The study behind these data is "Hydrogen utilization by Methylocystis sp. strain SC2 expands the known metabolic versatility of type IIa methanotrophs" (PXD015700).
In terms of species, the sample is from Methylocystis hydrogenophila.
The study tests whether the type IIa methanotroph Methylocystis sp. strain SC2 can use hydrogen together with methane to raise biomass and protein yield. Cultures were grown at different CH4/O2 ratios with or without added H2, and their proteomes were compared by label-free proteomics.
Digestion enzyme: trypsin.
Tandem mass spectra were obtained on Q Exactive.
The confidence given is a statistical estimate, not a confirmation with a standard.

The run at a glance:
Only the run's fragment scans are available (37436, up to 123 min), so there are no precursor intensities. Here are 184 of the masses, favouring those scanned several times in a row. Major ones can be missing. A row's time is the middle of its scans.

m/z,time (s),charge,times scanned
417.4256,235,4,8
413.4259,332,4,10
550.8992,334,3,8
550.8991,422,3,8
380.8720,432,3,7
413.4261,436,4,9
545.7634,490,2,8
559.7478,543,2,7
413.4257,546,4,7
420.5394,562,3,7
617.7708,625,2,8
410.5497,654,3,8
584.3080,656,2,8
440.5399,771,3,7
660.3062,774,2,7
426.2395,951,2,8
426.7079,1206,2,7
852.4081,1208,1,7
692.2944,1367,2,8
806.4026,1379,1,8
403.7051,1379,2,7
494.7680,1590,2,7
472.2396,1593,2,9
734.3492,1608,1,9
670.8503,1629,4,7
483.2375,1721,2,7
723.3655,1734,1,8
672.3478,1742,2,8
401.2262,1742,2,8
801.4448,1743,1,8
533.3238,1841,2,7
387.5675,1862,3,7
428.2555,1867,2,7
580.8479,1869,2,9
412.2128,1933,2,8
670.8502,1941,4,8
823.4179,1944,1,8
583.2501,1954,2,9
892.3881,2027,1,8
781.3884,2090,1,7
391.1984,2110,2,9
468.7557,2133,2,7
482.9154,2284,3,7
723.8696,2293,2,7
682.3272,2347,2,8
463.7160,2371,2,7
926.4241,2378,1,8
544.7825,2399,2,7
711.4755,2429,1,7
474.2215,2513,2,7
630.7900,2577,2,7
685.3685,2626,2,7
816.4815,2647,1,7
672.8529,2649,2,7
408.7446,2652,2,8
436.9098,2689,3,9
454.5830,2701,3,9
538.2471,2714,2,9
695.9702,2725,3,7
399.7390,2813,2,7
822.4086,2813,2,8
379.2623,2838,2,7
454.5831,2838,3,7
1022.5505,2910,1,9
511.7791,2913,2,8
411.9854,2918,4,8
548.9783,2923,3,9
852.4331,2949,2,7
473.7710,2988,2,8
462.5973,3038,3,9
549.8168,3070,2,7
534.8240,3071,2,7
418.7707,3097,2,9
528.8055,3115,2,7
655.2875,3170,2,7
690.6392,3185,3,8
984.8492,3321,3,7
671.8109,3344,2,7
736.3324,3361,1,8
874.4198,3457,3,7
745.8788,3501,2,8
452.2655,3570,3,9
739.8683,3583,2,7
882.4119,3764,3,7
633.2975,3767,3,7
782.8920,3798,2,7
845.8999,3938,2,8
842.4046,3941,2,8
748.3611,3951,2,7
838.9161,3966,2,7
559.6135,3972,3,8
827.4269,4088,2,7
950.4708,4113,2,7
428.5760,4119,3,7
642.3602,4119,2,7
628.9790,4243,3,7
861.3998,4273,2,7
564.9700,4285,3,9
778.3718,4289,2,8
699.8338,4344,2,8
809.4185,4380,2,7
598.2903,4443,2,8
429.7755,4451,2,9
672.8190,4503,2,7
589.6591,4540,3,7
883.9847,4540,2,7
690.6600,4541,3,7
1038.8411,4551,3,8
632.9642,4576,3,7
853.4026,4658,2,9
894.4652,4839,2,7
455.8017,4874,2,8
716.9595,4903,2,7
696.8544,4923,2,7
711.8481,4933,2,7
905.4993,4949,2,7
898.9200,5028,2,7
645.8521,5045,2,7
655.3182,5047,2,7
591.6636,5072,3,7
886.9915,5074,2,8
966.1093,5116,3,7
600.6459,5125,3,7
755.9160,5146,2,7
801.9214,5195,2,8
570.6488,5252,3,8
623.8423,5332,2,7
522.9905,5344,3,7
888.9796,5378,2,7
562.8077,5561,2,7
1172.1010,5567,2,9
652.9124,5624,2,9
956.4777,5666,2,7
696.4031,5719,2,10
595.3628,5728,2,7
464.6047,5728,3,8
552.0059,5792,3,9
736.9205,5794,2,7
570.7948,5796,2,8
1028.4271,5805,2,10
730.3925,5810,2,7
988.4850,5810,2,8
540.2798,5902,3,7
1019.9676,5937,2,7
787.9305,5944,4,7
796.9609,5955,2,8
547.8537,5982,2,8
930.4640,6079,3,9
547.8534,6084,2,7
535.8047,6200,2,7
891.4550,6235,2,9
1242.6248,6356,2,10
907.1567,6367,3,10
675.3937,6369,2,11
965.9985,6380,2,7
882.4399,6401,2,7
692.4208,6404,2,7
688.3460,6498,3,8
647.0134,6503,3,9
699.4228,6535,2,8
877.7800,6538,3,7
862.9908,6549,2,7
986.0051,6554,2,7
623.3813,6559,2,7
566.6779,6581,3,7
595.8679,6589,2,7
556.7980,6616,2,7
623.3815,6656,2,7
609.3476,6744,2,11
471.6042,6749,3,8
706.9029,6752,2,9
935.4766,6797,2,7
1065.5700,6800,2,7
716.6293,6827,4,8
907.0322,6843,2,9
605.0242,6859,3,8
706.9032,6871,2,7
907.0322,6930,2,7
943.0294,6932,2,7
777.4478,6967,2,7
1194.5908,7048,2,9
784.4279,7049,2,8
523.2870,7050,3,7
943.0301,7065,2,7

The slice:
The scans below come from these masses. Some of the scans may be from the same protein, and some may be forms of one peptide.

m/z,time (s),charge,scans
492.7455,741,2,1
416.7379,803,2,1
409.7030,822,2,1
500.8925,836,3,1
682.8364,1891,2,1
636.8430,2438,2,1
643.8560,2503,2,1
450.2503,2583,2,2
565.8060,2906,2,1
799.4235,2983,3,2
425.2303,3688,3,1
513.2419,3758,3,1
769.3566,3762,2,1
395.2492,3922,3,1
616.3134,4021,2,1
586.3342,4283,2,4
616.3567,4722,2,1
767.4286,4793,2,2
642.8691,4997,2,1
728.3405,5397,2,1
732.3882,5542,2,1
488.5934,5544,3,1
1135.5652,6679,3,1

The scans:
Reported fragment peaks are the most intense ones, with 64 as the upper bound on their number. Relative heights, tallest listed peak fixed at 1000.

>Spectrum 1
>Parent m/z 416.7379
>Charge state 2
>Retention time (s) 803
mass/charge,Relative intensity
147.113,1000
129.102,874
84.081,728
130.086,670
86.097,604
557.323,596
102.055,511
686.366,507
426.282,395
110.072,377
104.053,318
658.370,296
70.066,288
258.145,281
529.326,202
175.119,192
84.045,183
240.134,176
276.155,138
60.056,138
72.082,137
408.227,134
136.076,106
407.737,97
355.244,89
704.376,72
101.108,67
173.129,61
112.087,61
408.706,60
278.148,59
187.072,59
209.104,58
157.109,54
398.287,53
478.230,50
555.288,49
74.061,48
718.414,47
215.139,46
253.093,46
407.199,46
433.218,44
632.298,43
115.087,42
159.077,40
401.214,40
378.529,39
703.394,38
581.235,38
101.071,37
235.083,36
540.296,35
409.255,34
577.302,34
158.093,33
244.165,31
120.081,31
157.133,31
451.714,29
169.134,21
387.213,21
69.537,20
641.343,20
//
Peptide call: RVVAMEK [confident, 99%]
Protein: Ribosome-binding ATPase YchF (ychF, A0A3G8M292, Methylocystis rosea)
Marked peaks: 147.113 (y1), 129.102 (y1-H2O), 84.081 (immonium K-NH3), 130.086 (y1-NH3), 557.323 (b5), 102.055 (immonium E), 686.366 (b6), 426.282 (b4), 104.053 (immonium M), 658.370 (a6), 258.145 (y2-H2O), 529.326 (a5), 84.045 (immonium E-H2O), 276.155 (y2), 72.082 (immonium V), 408.227 (p-NH3++), 407.737 (p-H2O++), 355.244 (b3), 101.108 (immonium K), 112.087 (immonium R-NH3), 398.287 (a4), 478.230 (y4), 407.199 (y3), 540.296 (b5-NH3), 409.255 (b4-NH3), 577.302 (y5)

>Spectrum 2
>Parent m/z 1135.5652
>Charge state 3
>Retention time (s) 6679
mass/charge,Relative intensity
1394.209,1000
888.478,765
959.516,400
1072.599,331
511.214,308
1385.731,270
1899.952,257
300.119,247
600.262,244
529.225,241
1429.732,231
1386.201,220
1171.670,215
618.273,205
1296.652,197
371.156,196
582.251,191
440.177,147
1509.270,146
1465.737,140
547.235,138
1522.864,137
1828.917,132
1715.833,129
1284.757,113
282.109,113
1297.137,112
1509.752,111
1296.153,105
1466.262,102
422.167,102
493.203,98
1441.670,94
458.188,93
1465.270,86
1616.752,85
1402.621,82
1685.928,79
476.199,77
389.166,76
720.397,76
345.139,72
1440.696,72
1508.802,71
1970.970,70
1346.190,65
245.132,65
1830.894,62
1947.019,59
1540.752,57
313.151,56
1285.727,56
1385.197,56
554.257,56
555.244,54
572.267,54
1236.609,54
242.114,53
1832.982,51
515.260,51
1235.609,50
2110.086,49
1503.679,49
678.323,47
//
Peptide call: DTTASAAPVGNFYYNFYHTLVLAPATSNTVAK [confident, 99%]
Protein: Flavoprotein (EHO51_11415, A0A3G8M7X4, Methylocystis rosea)
Marked peaks: 1394.209 (y25++), 888.478 (y9), 959.516 (y10), 1072.599 (y11), 300.119 (b3-H2O), 600.262 (b7-H2O), 529.225 (b6-H2O), 1429.732 (y26++), 1171.670 (y12), 618.273 (b7), 1296.652 (y23++ 13C), 371.156 (b4-H2O), 547.235 (b6), 1522.864 (y15), 1284.757 (y13), 1296.153 (y23++), 458.188 (b5-H2O), 1685.928 (y16), 476.199 (b5), 389.166 (b4), 720.397 (y7), 1947.019 (y18), 1385.197 (y25-H2O++), 572.267 (PATSNT internal), 1832.982 (y17), 515.260 (YHTL internal), 2110.086 (y19), 678.323 (PVGNFY internal)

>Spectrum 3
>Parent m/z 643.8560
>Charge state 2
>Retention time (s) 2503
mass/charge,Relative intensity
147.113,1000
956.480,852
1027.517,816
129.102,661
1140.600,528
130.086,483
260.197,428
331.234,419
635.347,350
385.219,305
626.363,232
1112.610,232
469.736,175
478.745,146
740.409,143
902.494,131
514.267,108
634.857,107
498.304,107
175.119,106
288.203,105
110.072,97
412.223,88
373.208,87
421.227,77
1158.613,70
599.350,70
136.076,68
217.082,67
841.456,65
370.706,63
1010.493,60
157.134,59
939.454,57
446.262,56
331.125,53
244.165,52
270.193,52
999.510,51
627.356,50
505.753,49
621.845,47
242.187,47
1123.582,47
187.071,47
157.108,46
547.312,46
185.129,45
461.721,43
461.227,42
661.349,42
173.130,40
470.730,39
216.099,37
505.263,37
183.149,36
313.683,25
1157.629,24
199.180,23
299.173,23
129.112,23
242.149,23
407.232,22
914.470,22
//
Peptide call: RIDLQNTDALK [confident, 99%]
Protein: Flavoprotein (EHO51_11415, A0A3G8M7X4, Methylocystis rosea)
Marked peaks: 147.113 (y1), 956.480 (b8), 1027.517 (b9), 129.102 (y1-H2O), 1140.600 (b10), 130.086 (y1-NH3), 260.197 (y2), 331.234 (y3), 635.347 (p-NH3++), 385.219 (b3), 626.363 (b5), 1112.610 (a10), 469.736 (b8-H2O++), 478.745 (b8++), 740.409 (b6), 902.494 (y8), 514.267 (b9++), 634.857 (p-H2O++), 498.304 (b4), 412.223 (b7-H2O++), 421.227 (b7++), 217.082 (TD internal), 841.456 (b7), 370.706 (b6++), 1010.493 (b9-NH3), 157.134 (AL-CO internal), 939.454 (b8-NH3), 446.262 (y4), 331.125 (NTD internal), 270.193 (b2), 999.510 (y9-H2O), 505.753 (b9-NH3++), 242.187 (y2-H2O), 1123.582 (b10-NH3), 187.071 (DA internal), 547.312 (y5), 185.129 (AL internal), 661.349 (y6), 216.099 (NT internal), 313.683 (b5++), 129.112 (a1), 242.149 (LQ internal)

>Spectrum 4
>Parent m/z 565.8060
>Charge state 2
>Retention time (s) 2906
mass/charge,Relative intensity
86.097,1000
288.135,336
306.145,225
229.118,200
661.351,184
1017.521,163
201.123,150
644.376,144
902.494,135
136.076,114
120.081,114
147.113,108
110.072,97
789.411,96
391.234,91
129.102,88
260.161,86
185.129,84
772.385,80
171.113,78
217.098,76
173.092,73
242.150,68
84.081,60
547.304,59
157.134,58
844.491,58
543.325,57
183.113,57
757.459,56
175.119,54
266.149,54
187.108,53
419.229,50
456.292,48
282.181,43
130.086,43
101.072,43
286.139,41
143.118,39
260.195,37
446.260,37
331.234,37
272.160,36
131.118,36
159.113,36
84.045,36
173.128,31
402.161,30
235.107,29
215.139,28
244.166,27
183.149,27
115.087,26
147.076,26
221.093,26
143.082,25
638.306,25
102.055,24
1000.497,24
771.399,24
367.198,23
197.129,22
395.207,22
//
Relative to scan 3, the neutral mass is about 156.10 Da lighter. Shared peaks include that scan's y1, y2, y3, y4, y5, y6 and y8. Moved by the same mass: that scan's b3 to 229.118 (b2 here).
Peptide call: IDLQNTDALK [confident, 99%]
Protein: Flavoprotein (EHO51_11415, A0A3G8M7X4, Methylocystis rosea)
Marked peaks: 86.097 (immonium L/I), 229.118 (b2), 661.351 (y6), 1017.521 (y9), 201.123 (a2), 902.494 (y8), 147.113 (y1), 789.411 (y7), 129.102 (y1-H2O), 185.129 (AL internal), 772.385 (y7-NH3), 242.150 (LQ internal), 84.081 (immonium K-NH3), 547.304 (y5), 157.134 (AL-CO internal), 130.086 (y1-NH3), 101.072 (immonium Q), 260.195 (y2), 446.260 (y4), 331.234 (y3), 84.045 (immonium Q-NH3), 402.161 (NTDA internal), 1000.497 (y9-NH3), 771.399 (y7-H2O), 395.207 (y7++)

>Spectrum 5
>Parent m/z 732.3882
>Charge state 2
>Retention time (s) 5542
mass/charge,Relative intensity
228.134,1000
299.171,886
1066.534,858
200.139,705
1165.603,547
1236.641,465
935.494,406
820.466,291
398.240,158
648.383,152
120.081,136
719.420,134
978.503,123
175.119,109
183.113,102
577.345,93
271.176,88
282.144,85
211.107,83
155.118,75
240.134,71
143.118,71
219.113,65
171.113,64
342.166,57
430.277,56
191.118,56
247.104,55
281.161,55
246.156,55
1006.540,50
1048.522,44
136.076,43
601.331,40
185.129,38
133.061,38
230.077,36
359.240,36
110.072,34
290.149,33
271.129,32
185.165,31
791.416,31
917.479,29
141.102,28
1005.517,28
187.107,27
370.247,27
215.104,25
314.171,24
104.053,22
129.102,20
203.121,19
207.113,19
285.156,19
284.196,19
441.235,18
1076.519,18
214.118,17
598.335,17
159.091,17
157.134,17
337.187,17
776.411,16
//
Peptide call: NLAVMDTAAFALAR [confident, 99%]
Protein: Uridylate kinase (pyrH, A0ABX6EH53, Methylocystis rosea)
Marked peaks: 228.134 (b2), 299.171 (b3), 1066.534 (y10), 200.139 (a2), 1165.603 (y11), 1236.641 (y12), 935.494 (y9), 820.466 (y8), 398.240 (b4), 648.383 (y6), 120.081 (immonium F), 719.420 (y7), 175.119 (y1), 577.345 (y5), 271.176 (a3), 282.144 (b3-NH3), 211.107 (b2-NH3), 143.118 (AV-CO internal), 219.113 (AF internal), 171.113 (AV internal), 430.277 (y4), 191.118 (AF-CO internal), 281.161 (b3-H2O), 246.156 (y2), 1048.522 (y10-H2O), 185.129 (LA internal), 359.240 (y3), 290.149 (AAF internal), 917.479 (y9-H2O), 370.247 (a4), 104.053 (immonium M), 284.196 (LAV internal), 157.134 (LA-CO internal)

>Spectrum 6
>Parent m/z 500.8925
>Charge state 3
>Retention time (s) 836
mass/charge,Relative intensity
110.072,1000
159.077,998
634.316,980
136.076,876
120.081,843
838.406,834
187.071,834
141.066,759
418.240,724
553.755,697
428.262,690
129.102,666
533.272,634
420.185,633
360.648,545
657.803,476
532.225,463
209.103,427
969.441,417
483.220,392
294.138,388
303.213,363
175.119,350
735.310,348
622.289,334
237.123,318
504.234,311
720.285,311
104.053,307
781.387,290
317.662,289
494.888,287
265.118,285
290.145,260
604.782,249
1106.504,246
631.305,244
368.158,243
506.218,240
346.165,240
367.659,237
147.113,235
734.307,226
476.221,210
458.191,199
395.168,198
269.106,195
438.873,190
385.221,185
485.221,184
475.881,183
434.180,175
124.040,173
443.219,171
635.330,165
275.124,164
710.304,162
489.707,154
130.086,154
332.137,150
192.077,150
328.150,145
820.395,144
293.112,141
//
Peptide call: GEAHHMGFTDDRK [confident, 99%]
Protein: Methanethiol oxidase (F7D13_05165, A0ABX6EF99, Methylocystis rosea)
Marked peaks: 110.072 (immonium H), 159.077 (a2), 634.316 (y5), 120.081 (immonium F), 838.406 (y7), 187.071 (b2), 418.240 (y3), 553.755 (y9++), 129.102 (y1-H2O), 533.272 (y4), 360.648 (b7++), 657.803 (y11++), 532.225 (b5), 209.103 (AH internal), 969.441 (y8), 303.213 (y2), 622.289 (y10++), 504.234 (a5), 720.285 (b7), 104.053 (immonium M), 781.387 (y6), 317.662 (y5++), 494.888 (p-H2O+++), 1106.504 (y9), 147.113 (y1), 476.221 (y8-H2O++), 395.168 (b4), 269.106 (HM internal), 438.873 (y11+++), 485.221 (y8++), 434.180 (b8++), 275.124 (HH internal), 130.086 (y1-NH3), 332.137 (b6++), 820.395 (y7-H2O)

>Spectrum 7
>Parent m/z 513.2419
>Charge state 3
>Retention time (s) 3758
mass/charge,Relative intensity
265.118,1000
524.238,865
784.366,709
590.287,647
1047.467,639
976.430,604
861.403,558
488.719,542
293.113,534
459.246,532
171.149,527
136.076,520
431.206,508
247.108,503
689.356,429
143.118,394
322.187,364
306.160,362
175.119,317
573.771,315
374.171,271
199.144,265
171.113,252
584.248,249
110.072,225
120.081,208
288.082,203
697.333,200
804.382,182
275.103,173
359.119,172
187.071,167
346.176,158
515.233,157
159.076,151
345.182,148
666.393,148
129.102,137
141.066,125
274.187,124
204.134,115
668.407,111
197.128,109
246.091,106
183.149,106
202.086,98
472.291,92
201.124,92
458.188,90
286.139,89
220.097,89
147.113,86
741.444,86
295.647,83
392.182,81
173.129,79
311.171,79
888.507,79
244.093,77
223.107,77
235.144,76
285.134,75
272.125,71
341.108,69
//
Peptide call: EYVVADGDVMHFR [confident, 99%]
Protein: Ribosome-binding ATPase YchF (ychF, A0A3G8M292, Methylocystis rosea)
Marked peaks: 265.118 (a2), 524.238 (y9++), 590.287 (y4), 1047.467 (y9), 976.430 (y8), 861.403 (y7), 488.719 (y8++), 293.113 (b2), 459.246 (y3), 171.149 (VV-CO internal), 136.076 (immonium Y), 431.206 (y7++), 689.356 (y5), 143.118 (VA-CO internal), 322.187 (y2), 175.119 (y1), 573.771 (y10++), 374.171 (b3-H2O), 199.144 (VV internal), 171.113 (VA internal), 110.072 (immonium H), 120.081 (immonium F), 288.082 (DGD internal), 804.382 (y6), 275.103 (b2-H2O), 359.119 (ADGD internal), 187.071 (AD internal), 515.233 (y9-H2O++), 159.076 (AD-CO internal), 345.182 (y5++), 286.139 (VAD internal), 295.647 (y4++), 392.182 (b3), 244.093 (ADG internal), 285.134 (HF internal), 272.125 (GDV internal)

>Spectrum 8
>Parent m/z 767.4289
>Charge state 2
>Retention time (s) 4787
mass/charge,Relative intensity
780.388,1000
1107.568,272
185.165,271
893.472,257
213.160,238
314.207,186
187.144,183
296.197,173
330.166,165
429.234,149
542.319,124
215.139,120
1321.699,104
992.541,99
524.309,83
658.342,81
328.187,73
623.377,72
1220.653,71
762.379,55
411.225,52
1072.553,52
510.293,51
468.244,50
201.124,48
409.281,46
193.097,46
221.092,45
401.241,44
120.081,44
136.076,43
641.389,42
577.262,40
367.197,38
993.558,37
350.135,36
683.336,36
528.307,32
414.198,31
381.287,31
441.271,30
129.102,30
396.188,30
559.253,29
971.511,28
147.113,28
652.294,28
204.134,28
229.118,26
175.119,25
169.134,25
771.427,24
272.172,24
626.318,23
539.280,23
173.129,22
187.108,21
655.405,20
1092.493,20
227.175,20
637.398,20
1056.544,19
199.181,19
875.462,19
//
Peptide call: LVTIDVIPGSATYGK [confident, 99%]
Protein: Methanethiol oxidase (F7D13_05165, A0ABX6EF99, Methylocystis rosea)
Marked peaks: 780.388 (y8), 1107.568 (y11), 185.165 (a2), 893.472 (y9), 213.160 (b2), 314.207 (b3), 187.144 (TI-CO internal), 296.197 (b3-H2O), 330.166 (TID internal), 429.234 (VTID internal), 542.319 (b5), 215.139 (TI internal), 1321.699 (y13), 992.541 (y10), 524.309 (b5-H2O), 328.187 (IDV internal), 623.377 (b6-H2O), 1220.653 (y12), 762.379 (y8-H2O), 468.244 (y4), 201.124 (VT internal), 409.281 (b4-H2O), 193.097 (YG-CO internal), 221.092 (YG internal), 136.076 (immonium Y), 641.389 (b6), 577.262 (PGSATY internal), 367.197 (y3), 683.336 (y7), 414.198 (PGSAT internal), 441.271 (IDVI internal), 129.102 (y1-H2O), 147.113 (y1), 204.134 (y2), 229.118 (ID internal), 626.318 (y6), 539.280 (y5), 173.129 (VT-CO internal), 187.108 (y2-NH3), 875.462 (y9-H2O)

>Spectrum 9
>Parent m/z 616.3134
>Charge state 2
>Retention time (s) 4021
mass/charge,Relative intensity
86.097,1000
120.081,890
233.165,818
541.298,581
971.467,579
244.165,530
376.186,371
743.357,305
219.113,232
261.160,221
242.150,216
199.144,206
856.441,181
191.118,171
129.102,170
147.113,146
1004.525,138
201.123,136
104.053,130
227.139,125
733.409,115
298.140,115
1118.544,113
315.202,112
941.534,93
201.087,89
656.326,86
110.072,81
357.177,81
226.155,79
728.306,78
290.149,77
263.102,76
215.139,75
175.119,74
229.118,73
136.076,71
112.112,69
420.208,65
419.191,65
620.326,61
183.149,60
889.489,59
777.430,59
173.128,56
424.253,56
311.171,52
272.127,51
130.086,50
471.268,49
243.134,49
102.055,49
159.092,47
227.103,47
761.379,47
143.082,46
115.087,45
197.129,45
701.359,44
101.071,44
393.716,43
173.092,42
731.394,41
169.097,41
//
Peptide call: LFDLSN(deam)PEAPK [confident, 99%]
Protein: Methanethiol oxidase (F7D13_05165, A0ABX6EF99, Methylocystis rosea)
Marked peaks: 86.097 (immonium L/I), 120.081 (immonium F), 233.165 (a2), 541.298 (y5), 971.467 (y9), 244.165 (y2), 376.186 (b3), 743.357 (y7), 261.160 (b2), 856.441 (y8), 129.102 (y1-H2O), 147.113 (y1), 201.123 (LS internal), 227.139 (y2-NH3), 298.140 (PEA internal), 1118.544 (y10), 315.202 (y3), 201.087 (EA internal), 656.326 (y6), 226.155 (y2-H2O), 263.102 (FD internal), 229.118 (DL internal), 420.208 (y8-NH3++), 173.128 (LS-CO internal), 130.086 (y1-NH3), 102.055 (immonium E), 227.103 (PE internal), 173.092 (EA-CO internal), 169.097 (AP internal)

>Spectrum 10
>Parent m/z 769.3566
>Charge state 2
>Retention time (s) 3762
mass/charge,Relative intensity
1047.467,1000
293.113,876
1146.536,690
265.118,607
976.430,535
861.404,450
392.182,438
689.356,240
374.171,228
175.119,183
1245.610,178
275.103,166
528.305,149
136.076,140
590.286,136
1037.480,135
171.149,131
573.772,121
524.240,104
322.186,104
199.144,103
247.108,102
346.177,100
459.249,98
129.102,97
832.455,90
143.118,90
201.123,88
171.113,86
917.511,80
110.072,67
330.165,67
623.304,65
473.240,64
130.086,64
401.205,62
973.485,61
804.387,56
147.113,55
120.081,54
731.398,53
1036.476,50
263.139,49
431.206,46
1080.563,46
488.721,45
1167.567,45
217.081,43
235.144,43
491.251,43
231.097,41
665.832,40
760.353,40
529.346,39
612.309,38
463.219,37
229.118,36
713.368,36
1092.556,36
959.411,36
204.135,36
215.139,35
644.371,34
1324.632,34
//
The same neutral mass as scan 7, at another charge and at about the same time. Recurring here: scan 7's y6, y7, y7++, y8, y8++, y9, y9++ and y10++.
Peptide call: EYVVADGDVMHFR [confident, 99%]
Protein: Ribosome-binding ATPase YchF (ychF, A0A3G8M292, Methylocystis rosea)
Marked peaks: 1047.467 (y9), 293.113 (b2), 1146.536 (y10), 265.118 (a2), 976.430 (y8), 861.404 (y7), 392.182 (b3), 689.356 (y5), 374.171 (b3-H2O), 175.119 (y1), 1245.610 (y11), 275.103 (b2-H2O), 136.076 (immonium Y), 590.286 (y4), 171.149 (VV-CO internal), 573.772 (y10++), 524.240 (y9++), 322.186 (y2), 199.144 (VV internal), 459.249 (y3), 143.118 (VA-CO internal), 171.113 (VA internal), 110.072 (immonium H), 623.304 (y11++), 473.240 (b4-H2O), 804.387 (y6), 120.081 (immonium F), 263.139 (YV internal), 431.206 (y7++), 488.721 (y8++), 235.144 (YV-CO internal), 491.251 (b4), 760.353 (p-H2O++), 959.411 (y8-NH3)

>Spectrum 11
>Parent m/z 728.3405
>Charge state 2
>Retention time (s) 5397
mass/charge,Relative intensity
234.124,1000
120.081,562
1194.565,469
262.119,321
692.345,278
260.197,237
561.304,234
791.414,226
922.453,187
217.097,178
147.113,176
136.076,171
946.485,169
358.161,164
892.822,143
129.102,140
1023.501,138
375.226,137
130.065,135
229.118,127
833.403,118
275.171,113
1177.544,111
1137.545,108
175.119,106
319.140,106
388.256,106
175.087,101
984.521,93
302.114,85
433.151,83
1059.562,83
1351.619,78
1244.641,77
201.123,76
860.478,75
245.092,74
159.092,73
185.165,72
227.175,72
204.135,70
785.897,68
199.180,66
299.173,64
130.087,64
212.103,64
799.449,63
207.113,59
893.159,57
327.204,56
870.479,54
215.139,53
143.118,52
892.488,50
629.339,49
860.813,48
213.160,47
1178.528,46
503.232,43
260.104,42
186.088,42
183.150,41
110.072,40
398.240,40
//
Peptide call: NFGNTMVMWDLK [confident, 99%]
Protein: Methanethiol oxidase (F7D13_05165, A0ABX6EF99, Methylocystis rosea)
Marked peaks: 234.124 (a2), 120.081 (immonium F), 1194.565 (y10), 262.119 (b2), 692.345 (y5), 260.197 (y2), 561.304 (y4), 791.414 (y6), 922.453 (y7), 147.113 (y1), 129.102 (y1-H2O), 1023.501 (y8), 375.226 (y3), 229.118 (DL internal), 1177.544 (y10-NH3), 1137.545 (y9), 319.140 (b3), 302.114 (b3-NH3), 433.151 (MWD internal), 201.123 (DL-CO internal), 245.092 (b2-NH3), 159.092 (immonium W), 130.087 (y1-NH3)

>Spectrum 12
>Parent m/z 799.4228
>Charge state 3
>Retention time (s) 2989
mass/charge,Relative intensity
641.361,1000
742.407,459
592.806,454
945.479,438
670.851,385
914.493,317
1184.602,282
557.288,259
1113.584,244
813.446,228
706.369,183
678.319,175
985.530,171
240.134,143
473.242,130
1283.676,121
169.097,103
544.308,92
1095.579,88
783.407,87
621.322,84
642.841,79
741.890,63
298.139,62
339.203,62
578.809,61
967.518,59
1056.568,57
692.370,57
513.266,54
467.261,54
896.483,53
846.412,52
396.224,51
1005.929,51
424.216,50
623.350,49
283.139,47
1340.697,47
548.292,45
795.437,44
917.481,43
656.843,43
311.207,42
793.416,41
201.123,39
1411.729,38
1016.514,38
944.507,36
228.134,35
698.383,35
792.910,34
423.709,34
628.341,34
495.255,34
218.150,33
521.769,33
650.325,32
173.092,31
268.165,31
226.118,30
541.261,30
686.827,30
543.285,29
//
Peptide call: no peptide assigned

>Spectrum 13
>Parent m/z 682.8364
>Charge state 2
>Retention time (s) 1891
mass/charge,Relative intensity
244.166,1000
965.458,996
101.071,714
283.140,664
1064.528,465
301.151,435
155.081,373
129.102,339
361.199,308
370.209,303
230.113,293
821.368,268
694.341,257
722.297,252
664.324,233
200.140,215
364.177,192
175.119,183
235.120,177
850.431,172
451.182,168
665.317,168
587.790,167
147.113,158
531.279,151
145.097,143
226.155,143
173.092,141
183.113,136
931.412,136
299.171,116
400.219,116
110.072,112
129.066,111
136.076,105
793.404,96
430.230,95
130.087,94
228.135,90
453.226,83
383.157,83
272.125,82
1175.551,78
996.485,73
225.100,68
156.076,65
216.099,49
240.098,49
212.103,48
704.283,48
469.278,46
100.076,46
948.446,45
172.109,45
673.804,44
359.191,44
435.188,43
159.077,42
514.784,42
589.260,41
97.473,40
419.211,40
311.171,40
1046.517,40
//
Peptide call: ATQVDGVYTADPK [confident, 99%]
Protein: Uridylate kinase (pyrH, A0ABX6EH53, Methylocystis rosea)
Marked peaks: 244.166 (y2), 965.458 (y9), 101.071 (immonium Q), 283.140 (b3-H2O), 1064.528 (y10), 301.151 (b3), 155.081 (b2-H2O), 129.102 (y1-H2O), 230.113 (TQ internal), 694.341 (y6), 200.140 (QV-CO internal), 850.431 (y8), 451.182 (YTAD internal), 587.790 (y11-H2O++), 147.113 (y1), 531.279 (y5), 145.097 (a2), 226.155 (y2-H2O), 173.092 (b2), 400.219 (b4), 136.076 (immonium Y), 793.404 (y7), 430.230 (y4), 130.087 (y1-NH3), 228.135 (QV internal), 272.125 (VDG internal), 1175.551 (y11-NH3), 212.103 (TQ-H2O internal), 359.191 (y3), 435.188 (DGVY internal), 1046.517 (y10-H2O)

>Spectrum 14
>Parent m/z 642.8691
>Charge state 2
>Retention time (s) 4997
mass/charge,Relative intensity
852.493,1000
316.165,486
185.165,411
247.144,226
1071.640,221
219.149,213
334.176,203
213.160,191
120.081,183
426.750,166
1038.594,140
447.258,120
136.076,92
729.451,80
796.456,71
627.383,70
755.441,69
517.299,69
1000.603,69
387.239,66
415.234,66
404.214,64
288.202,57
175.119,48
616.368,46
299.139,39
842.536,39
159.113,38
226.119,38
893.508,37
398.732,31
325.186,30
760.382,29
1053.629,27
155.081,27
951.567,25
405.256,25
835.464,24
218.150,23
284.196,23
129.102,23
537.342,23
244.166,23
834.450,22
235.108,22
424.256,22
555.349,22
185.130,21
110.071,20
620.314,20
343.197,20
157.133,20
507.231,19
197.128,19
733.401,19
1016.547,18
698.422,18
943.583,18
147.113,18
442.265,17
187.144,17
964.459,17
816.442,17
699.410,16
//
Peptide call: VFSVPGAPLEIR [confident, 99%]
Protein: Methanethiol oxidase (F7D13_05165, A0ABX6EF99, Methylocystis rosea)
Marked peaks: 852.493 (y8), 316.165 (b3-H2O), 247.144 (b2), 219.149 (a2), 334.176 (b3), 120.081 (immonium F), 426.750 (y8++), 1038.594 (y10), 627.383 (y5), 755.441 (y7), 415.234 (b4-H2O), 288.202 (y2), 175.119 (y1), 226.119 (PGA internal), 325.186 (VPGA internal), 155.081 (PG internal), 951.567 (y9), 835.464 (y8-NH3), 235.108 (FS internal), 197.128 (VP internal), 698.422 (y6)
Probable co-eluting peptide: VIAGTILVLGEAK/2 at m/z 642.40, with 147.113 (y1), 213.160 (b2), 218.150 (y2), 284.196 (b3), 404.214 (y4), 442.265 (b5), 517.299 (y5), 555.349 (b6), 616.368 (y6), 729.451 (y7), 842.536 (y8), 943.583 (y9), 1000.603 (y10), 1071.640 (y11)

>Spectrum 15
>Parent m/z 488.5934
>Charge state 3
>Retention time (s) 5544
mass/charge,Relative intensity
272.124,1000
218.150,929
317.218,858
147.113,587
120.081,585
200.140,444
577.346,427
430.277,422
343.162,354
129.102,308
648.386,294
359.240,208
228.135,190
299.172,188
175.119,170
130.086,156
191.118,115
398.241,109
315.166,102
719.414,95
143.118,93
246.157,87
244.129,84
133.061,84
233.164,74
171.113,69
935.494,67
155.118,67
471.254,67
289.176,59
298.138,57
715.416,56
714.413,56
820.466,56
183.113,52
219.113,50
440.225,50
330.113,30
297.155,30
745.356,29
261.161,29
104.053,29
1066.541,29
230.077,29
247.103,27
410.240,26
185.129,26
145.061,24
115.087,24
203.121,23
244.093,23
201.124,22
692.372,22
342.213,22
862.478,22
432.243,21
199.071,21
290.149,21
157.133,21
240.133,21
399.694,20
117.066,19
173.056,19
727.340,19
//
The same neutral mass as scan 5, in a different charge state and at about the same time. Recurring here: scan 5's y3, y4, y5, y6, y7, y8, y9 and y10.
Peptide call: NLAVMDTAAFALAR [confident, 99%]
Protein: Uridylate kinase (pyrH, A0ABX6EH53, Methylocystis rosea)
Marked peaks: 120.081 (immonium F), 200.140 (a2), 577.346 (y5), 430.277 (y4), 648.386 (y6), 359.240 (y3), 228.135 (b2), 299.172 (b3), 175.119 (y1), 398.241 (b4), 719.414 (y7), 246.157 (y2), 244.129 (TAA internal), 935.494 (y9), 289.176 (y5++), 820.466 (y8), 745.356 (b7), 104.053 (immonium M), 1066.541 (y10), 342.213 (y3-NH3), 290.149 (AAF internal), 727.340 (b7-H2O)

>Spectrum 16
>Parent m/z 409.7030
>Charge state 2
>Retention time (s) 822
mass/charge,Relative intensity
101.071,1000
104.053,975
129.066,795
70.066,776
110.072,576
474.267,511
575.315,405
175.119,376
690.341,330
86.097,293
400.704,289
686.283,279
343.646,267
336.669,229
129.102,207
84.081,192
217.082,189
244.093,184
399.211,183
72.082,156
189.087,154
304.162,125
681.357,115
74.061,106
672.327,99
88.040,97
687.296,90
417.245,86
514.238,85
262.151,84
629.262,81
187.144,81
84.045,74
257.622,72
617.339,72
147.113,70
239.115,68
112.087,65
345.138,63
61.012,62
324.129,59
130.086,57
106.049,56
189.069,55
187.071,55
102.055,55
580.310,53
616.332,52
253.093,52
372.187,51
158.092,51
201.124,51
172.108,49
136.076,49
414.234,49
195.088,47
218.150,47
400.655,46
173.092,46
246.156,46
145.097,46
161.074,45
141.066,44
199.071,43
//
Peptide call: GADTGIER [confident, 99%]
Protein: Uridylate kinase (pyrH, A0ABX6EH53, Methylocystis rosea)
Marked peaks: 101.071 (a2), 129.066 (b2), 474.267 (y4), 575.315 (y5), 175.119 (y1), 690.341 (y6), 86.097 (immonium L/I), 336.669 (y6-H2O++), 217.082 (DT internal), 244.093 (b3), 189.087 (DT-CO internal), 304.162 (y2), 74.061 (immonium T), 672.327 (y6-H2O), 88.040 (immonium D), 417.245 (y3), 84.045 (immonium E-H2O), 112.087 (immonium R-NH3), 345.138 (b4), 187.071 (AD internal), 102.055 (immonium E), 372.187 (y7-H2O++), 158.092 (y1-NH3), 199.071 (DT-H2O internal)

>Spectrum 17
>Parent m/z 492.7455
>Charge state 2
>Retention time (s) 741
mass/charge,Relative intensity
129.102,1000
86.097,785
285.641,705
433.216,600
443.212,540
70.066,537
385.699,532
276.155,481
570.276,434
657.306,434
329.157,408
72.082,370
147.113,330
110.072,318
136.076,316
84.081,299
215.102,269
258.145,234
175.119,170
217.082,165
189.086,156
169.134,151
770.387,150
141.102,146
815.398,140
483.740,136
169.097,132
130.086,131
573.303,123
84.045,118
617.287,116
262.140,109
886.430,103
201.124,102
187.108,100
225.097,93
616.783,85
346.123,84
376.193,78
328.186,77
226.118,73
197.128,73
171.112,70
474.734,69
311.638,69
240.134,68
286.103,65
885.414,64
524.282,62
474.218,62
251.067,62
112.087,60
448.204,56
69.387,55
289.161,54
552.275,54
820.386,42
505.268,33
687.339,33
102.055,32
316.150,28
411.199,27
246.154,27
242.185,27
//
Peptide call: VDLSHGSGGR [confident, 99%]
Protein: Hydrogenase expression/formation protein HypE (hypE, A0A3G8MBV3, Methylocystis rosea)
Marked peaks: 86.097 (immonium L/I), 285.641 (y6++), 433.216 (y5), 443.212 (y9++), 385.699 (y8++), 570.276 (y6), 657.306 (y7), 329.157 (y7++), 72.082 (immonium V), 110.072 (immonium H), 215.102 (b2), 175.119 (y1), 770.387 (y8), 483.740 (p-H2O++), 201.124 (LS internal), 187.108 (a2), 225.097 (SH internal), 376.193 (y4), 328.186 (b3), 885.414 (y9), 524.282 (a5), 112.087 (immonium R-NH3), 289.161 (y3), 552.275 (b5), 316.150 (DLS internal)

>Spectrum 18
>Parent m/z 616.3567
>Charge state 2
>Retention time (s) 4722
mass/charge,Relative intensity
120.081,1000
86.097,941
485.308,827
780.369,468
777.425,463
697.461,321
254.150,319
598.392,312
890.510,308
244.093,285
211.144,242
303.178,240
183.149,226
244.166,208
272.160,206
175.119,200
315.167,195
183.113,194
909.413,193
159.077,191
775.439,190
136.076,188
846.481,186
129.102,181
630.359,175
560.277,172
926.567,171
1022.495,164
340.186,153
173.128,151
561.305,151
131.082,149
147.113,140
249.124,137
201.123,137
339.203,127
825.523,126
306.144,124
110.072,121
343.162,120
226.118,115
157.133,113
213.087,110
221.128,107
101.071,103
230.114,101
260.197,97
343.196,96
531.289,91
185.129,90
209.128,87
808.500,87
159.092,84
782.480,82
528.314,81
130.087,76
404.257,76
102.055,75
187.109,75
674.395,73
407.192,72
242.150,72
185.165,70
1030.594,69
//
Peptide call: SAFTQVLPQLK [confident, 99%]
Protein: AI-2E family transporter (F7D13_13315, A0ABX6EJR0, Methylocystis rosea)
Marked peaks: 120.081 (immonium F), 86.097 (immonium L/I), 485.308 (y4), 697.461 (y6), 598.392 (y5), 159.077 (b2), 129.102 (y1-H2O), 926.567 (y8), 131.082 (a2), 147.113 (y1), 339.203 (LPQ internal), 825.523 (y7), 306.144 (b3), 101.071 (immonium Q), 260.197 (y2), 808.500 (y7-NH3), 528.314 (y9-H2O++), 130.087 (y1-NH3), 407.192 (b4)

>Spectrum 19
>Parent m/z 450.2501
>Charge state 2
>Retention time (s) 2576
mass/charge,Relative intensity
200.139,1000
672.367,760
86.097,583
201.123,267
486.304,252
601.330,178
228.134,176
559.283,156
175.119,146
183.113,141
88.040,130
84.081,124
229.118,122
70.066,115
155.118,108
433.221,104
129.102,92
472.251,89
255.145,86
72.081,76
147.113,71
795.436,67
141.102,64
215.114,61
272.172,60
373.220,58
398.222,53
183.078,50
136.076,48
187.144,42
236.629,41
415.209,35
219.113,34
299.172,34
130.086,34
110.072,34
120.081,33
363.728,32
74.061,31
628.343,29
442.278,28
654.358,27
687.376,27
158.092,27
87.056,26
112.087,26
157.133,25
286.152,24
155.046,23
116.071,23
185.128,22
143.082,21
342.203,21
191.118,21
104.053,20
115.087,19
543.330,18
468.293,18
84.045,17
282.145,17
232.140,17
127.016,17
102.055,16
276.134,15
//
Peptide call: NIADLTPR [confident, 99%]
Protein: NADH-quinone oxidoreductase subunit M (EHO51_00585, A0A3G8M094, Methylocystis rosea)
Marked peaks: 200.139 (a2), 672.367 (y6), 86.097 (immonium L/I), 201.123 (DL-CO internal), 486.304 (y4), 601.330 (y5), 228.134 (b2), 175.119 (y1), 88.040 (immonium D), 229.118 (DL internal), 70.066 (immonium P), 255.145 (y2-NH3), 272.172 (y2), 373.220 (y3), 299.172 (b3), 74.061 (immonium T), 654.358 (y6-H2O), 158.092 (y1-NH3), 87.056 (a1), 112.087 (immonium R-NH3), 157.133 (IA-CO internal), 185.128 (IA internal), 468.293 (y4-H2O), 282.145 (b3-NH3)

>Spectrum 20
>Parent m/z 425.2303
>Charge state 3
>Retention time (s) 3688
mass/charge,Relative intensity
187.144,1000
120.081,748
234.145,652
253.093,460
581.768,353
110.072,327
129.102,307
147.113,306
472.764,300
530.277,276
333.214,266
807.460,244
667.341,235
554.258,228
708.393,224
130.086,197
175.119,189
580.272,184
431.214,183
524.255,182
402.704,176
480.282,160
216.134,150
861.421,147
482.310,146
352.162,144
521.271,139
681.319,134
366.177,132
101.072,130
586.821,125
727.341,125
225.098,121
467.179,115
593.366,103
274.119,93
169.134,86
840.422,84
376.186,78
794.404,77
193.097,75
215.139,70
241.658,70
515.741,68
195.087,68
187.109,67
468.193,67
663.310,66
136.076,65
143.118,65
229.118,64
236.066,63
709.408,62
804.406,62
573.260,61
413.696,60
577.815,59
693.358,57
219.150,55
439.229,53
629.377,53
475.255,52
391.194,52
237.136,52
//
Peptide call: no confident match

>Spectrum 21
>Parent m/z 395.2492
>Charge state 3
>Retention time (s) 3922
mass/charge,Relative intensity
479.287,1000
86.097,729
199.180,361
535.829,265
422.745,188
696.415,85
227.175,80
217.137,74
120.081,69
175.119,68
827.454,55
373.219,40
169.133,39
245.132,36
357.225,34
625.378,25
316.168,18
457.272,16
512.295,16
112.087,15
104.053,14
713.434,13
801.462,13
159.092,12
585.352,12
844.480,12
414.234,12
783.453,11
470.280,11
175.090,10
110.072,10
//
Peptide call: LIIMALRPTR [confident, 99%]
Protein: Cell division ATP-binding protein FtsE (ftsE, A0A3G8MB94, Methylocystis rosea)
Marked peaks: 479.287 (y8++), 86.097 (immonium L/I), 199.180 (a2), 535.829 (y9++), 422.745 (y7++), 696.415 (y6-NH3), 227.175 (b2), 217.137 (IM-CO internal), 175.119 (y1), 827.454 (y7-NH3), 373.219 (y3), 245.132 (IM internal), 357.225 (y6++), 625.378 (y5-NH3), 316.168 (IMA internal), 512.295 (y4-NH3), 112.087 (immonium R-NH3), 104.053 (immonium M), 844.480 (y7), 414.234 (y7-NH3++), 470.280 (y8-H2O++)

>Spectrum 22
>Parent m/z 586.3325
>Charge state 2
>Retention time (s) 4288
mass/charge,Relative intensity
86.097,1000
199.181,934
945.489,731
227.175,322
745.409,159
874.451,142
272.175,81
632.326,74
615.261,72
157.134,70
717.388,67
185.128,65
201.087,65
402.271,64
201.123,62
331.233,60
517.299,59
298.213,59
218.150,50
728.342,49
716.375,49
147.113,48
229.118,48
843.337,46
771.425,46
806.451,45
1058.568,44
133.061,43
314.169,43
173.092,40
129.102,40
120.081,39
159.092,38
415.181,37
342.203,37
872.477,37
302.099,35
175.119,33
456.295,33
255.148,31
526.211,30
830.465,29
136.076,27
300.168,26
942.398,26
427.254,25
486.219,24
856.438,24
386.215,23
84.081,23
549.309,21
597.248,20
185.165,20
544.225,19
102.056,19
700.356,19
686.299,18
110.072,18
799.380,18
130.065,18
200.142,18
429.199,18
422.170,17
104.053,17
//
Peptide call: no reliable match

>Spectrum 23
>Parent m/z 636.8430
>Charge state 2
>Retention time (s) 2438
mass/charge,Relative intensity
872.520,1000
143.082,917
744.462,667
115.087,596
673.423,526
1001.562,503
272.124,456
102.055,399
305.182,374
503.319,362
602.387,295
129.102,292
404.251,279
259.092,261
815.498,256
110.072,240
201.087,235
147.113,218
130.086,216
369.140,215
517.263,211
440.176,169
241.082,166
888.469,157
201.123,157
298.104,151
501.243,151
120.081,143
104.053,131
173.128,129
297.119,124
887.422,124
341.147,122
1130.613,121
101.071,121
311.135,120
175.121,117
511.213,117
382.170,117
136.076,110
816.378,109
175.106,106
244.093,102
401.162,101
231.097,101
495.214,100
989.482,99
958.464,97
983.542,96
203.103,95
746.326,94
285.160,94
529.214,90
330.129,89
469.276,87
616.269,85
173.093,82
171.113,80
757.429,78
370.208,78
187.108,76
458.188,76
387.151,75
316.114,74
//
Peptide call: AAEEGAAAVVVSAK [confident, 99%]
Protein: a variant or close relative of Ribosome-binding ATPase YchF (ychF, A0A3G8M292, Methylocystis rosea)
Marked peaks: 872.520 (y10), 143.082 (b2), 744.462 (y8), 115.087 (a2), 673.423 (y7), 1001.562 (y11), 272.124 (b3), 102.055 (immonium E), 305.182 (y3), 503.319 (y5), 602.387 (y6), 129.102 (y1-H2O), 404.251 (y4), 259.092 (EE internal), 815.498 (y9), 201.087 (AE internal), 147.113 (y1), 130.086 (y1-NH3), 440.176 (b5-H2O), 241.082 (EE-H2O internal), 201.123 (y2-NH3), 298.104 (EEG-H2O internal), 1130.613 (y12), 511.213 (b6-H2O), 231.097 (EE-CO internal), 330.129 (AEE internal), 173.093 (AE-CO internal), 171.113 (AV internal), 187.108 (VS internal), 458.188 (b5), 387.151 (AEEG internal), 316.114 (EEG internal)

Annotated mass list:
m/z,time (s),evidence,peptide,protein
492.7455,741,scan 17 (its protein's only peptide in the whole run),VDLSHGSGGR,hypE (rests on one peptide)
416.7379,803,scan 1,RVVAMEK,ychF
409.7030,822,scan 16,GADTGIER,pyrH
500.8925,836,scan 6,GEAHHMGFTDDRK,Methanethiol oxidase (A0ABX6EF99)
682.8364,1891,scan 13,ATQVDGVYTADPK,pyrH
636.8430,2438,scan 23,AAEEGAAAVVVSAK,a variant or close relative of ychF
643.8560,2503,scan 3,RIDLQNTDALK,Flavoprotein (A0A3G8M7X4)
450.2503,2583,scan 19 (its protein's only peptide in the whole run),NIADLTPR,NADH-quinone oxidoreductase subunit M (A0A3G8M094) (rests on one peptide)
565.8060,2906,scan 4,IDLQNTDALK,Flavoprotein (A0A3G8M7X4)
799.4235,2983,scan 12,unassigned,-
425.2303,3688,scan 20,unassigned,-
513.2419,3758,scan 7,EYVVADGDVMHFR,ychF
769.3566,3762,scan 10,EYVVADGDVMHFR,ychF
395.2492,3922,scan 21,LIIMALRPTR,ftsE
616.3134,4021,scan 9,LFDLSN(deam)PEAPK,Methanethiol oxidase (A0ABX6EF99)
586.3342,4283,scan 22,unassigned,-
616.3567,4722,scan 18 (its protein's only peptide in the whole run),SAFTQVLPQLK,AI-2E family transporter (A0ABX6EJR0) (rests on one peptide)
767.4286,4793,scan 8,LVTIDVIPGSATYGK,Methanethiol oxidase (A0ABX6EF99)
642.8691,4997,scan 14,VFSVPGAPLEIR,Methanethiol oxidase (A0ABX6EF99)
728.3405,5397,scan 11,NFGNTMVMWDLK,Methanethiol oxidase (A0ABX6EF99)
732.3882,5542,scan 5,NLAVMDTAAFALAR,pyrH
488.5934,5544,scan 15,NLAVMDTAAFALAR,pyrH
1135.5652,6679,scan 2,DTTASAAPVGNFYYNFYHTLVLAPATSNTVAK,Flavoprotein (A0A3G8M7X4)

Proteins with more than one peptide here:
- Scans 1, 7, 10 and 23: 3 peptides of Ribosome-binding ATPase YchF (ychF, A0A3G8M292, Methylocystis rosea) or of its close relatives.
- Scans 2, 3 and 4: 3 peptides of Flavoprotein (EHO51_11415, A0A3G8M7X4, Methylocystis rosea). These scans cover residues 65-96 and 146-156 of its 185 residues.
- Scans 5, 13, 15 and 16: 3 peptides of Uridylate kinase (pyrH, A0ABX6EH53, Methylocystis rosea). These scans cover residues 67-74, 165-177 and 197-210 of its 242 residues.
- Scans 6, 8, 9, 11 and 14: 5 peptides of Methanethiol oxidase (F7D13_05165, A0ABX6EF99, Methylocystis rosea). These scans cover residues 61-75, 86-98, 231-242, 249-260 and 332-342 of its 427 residues.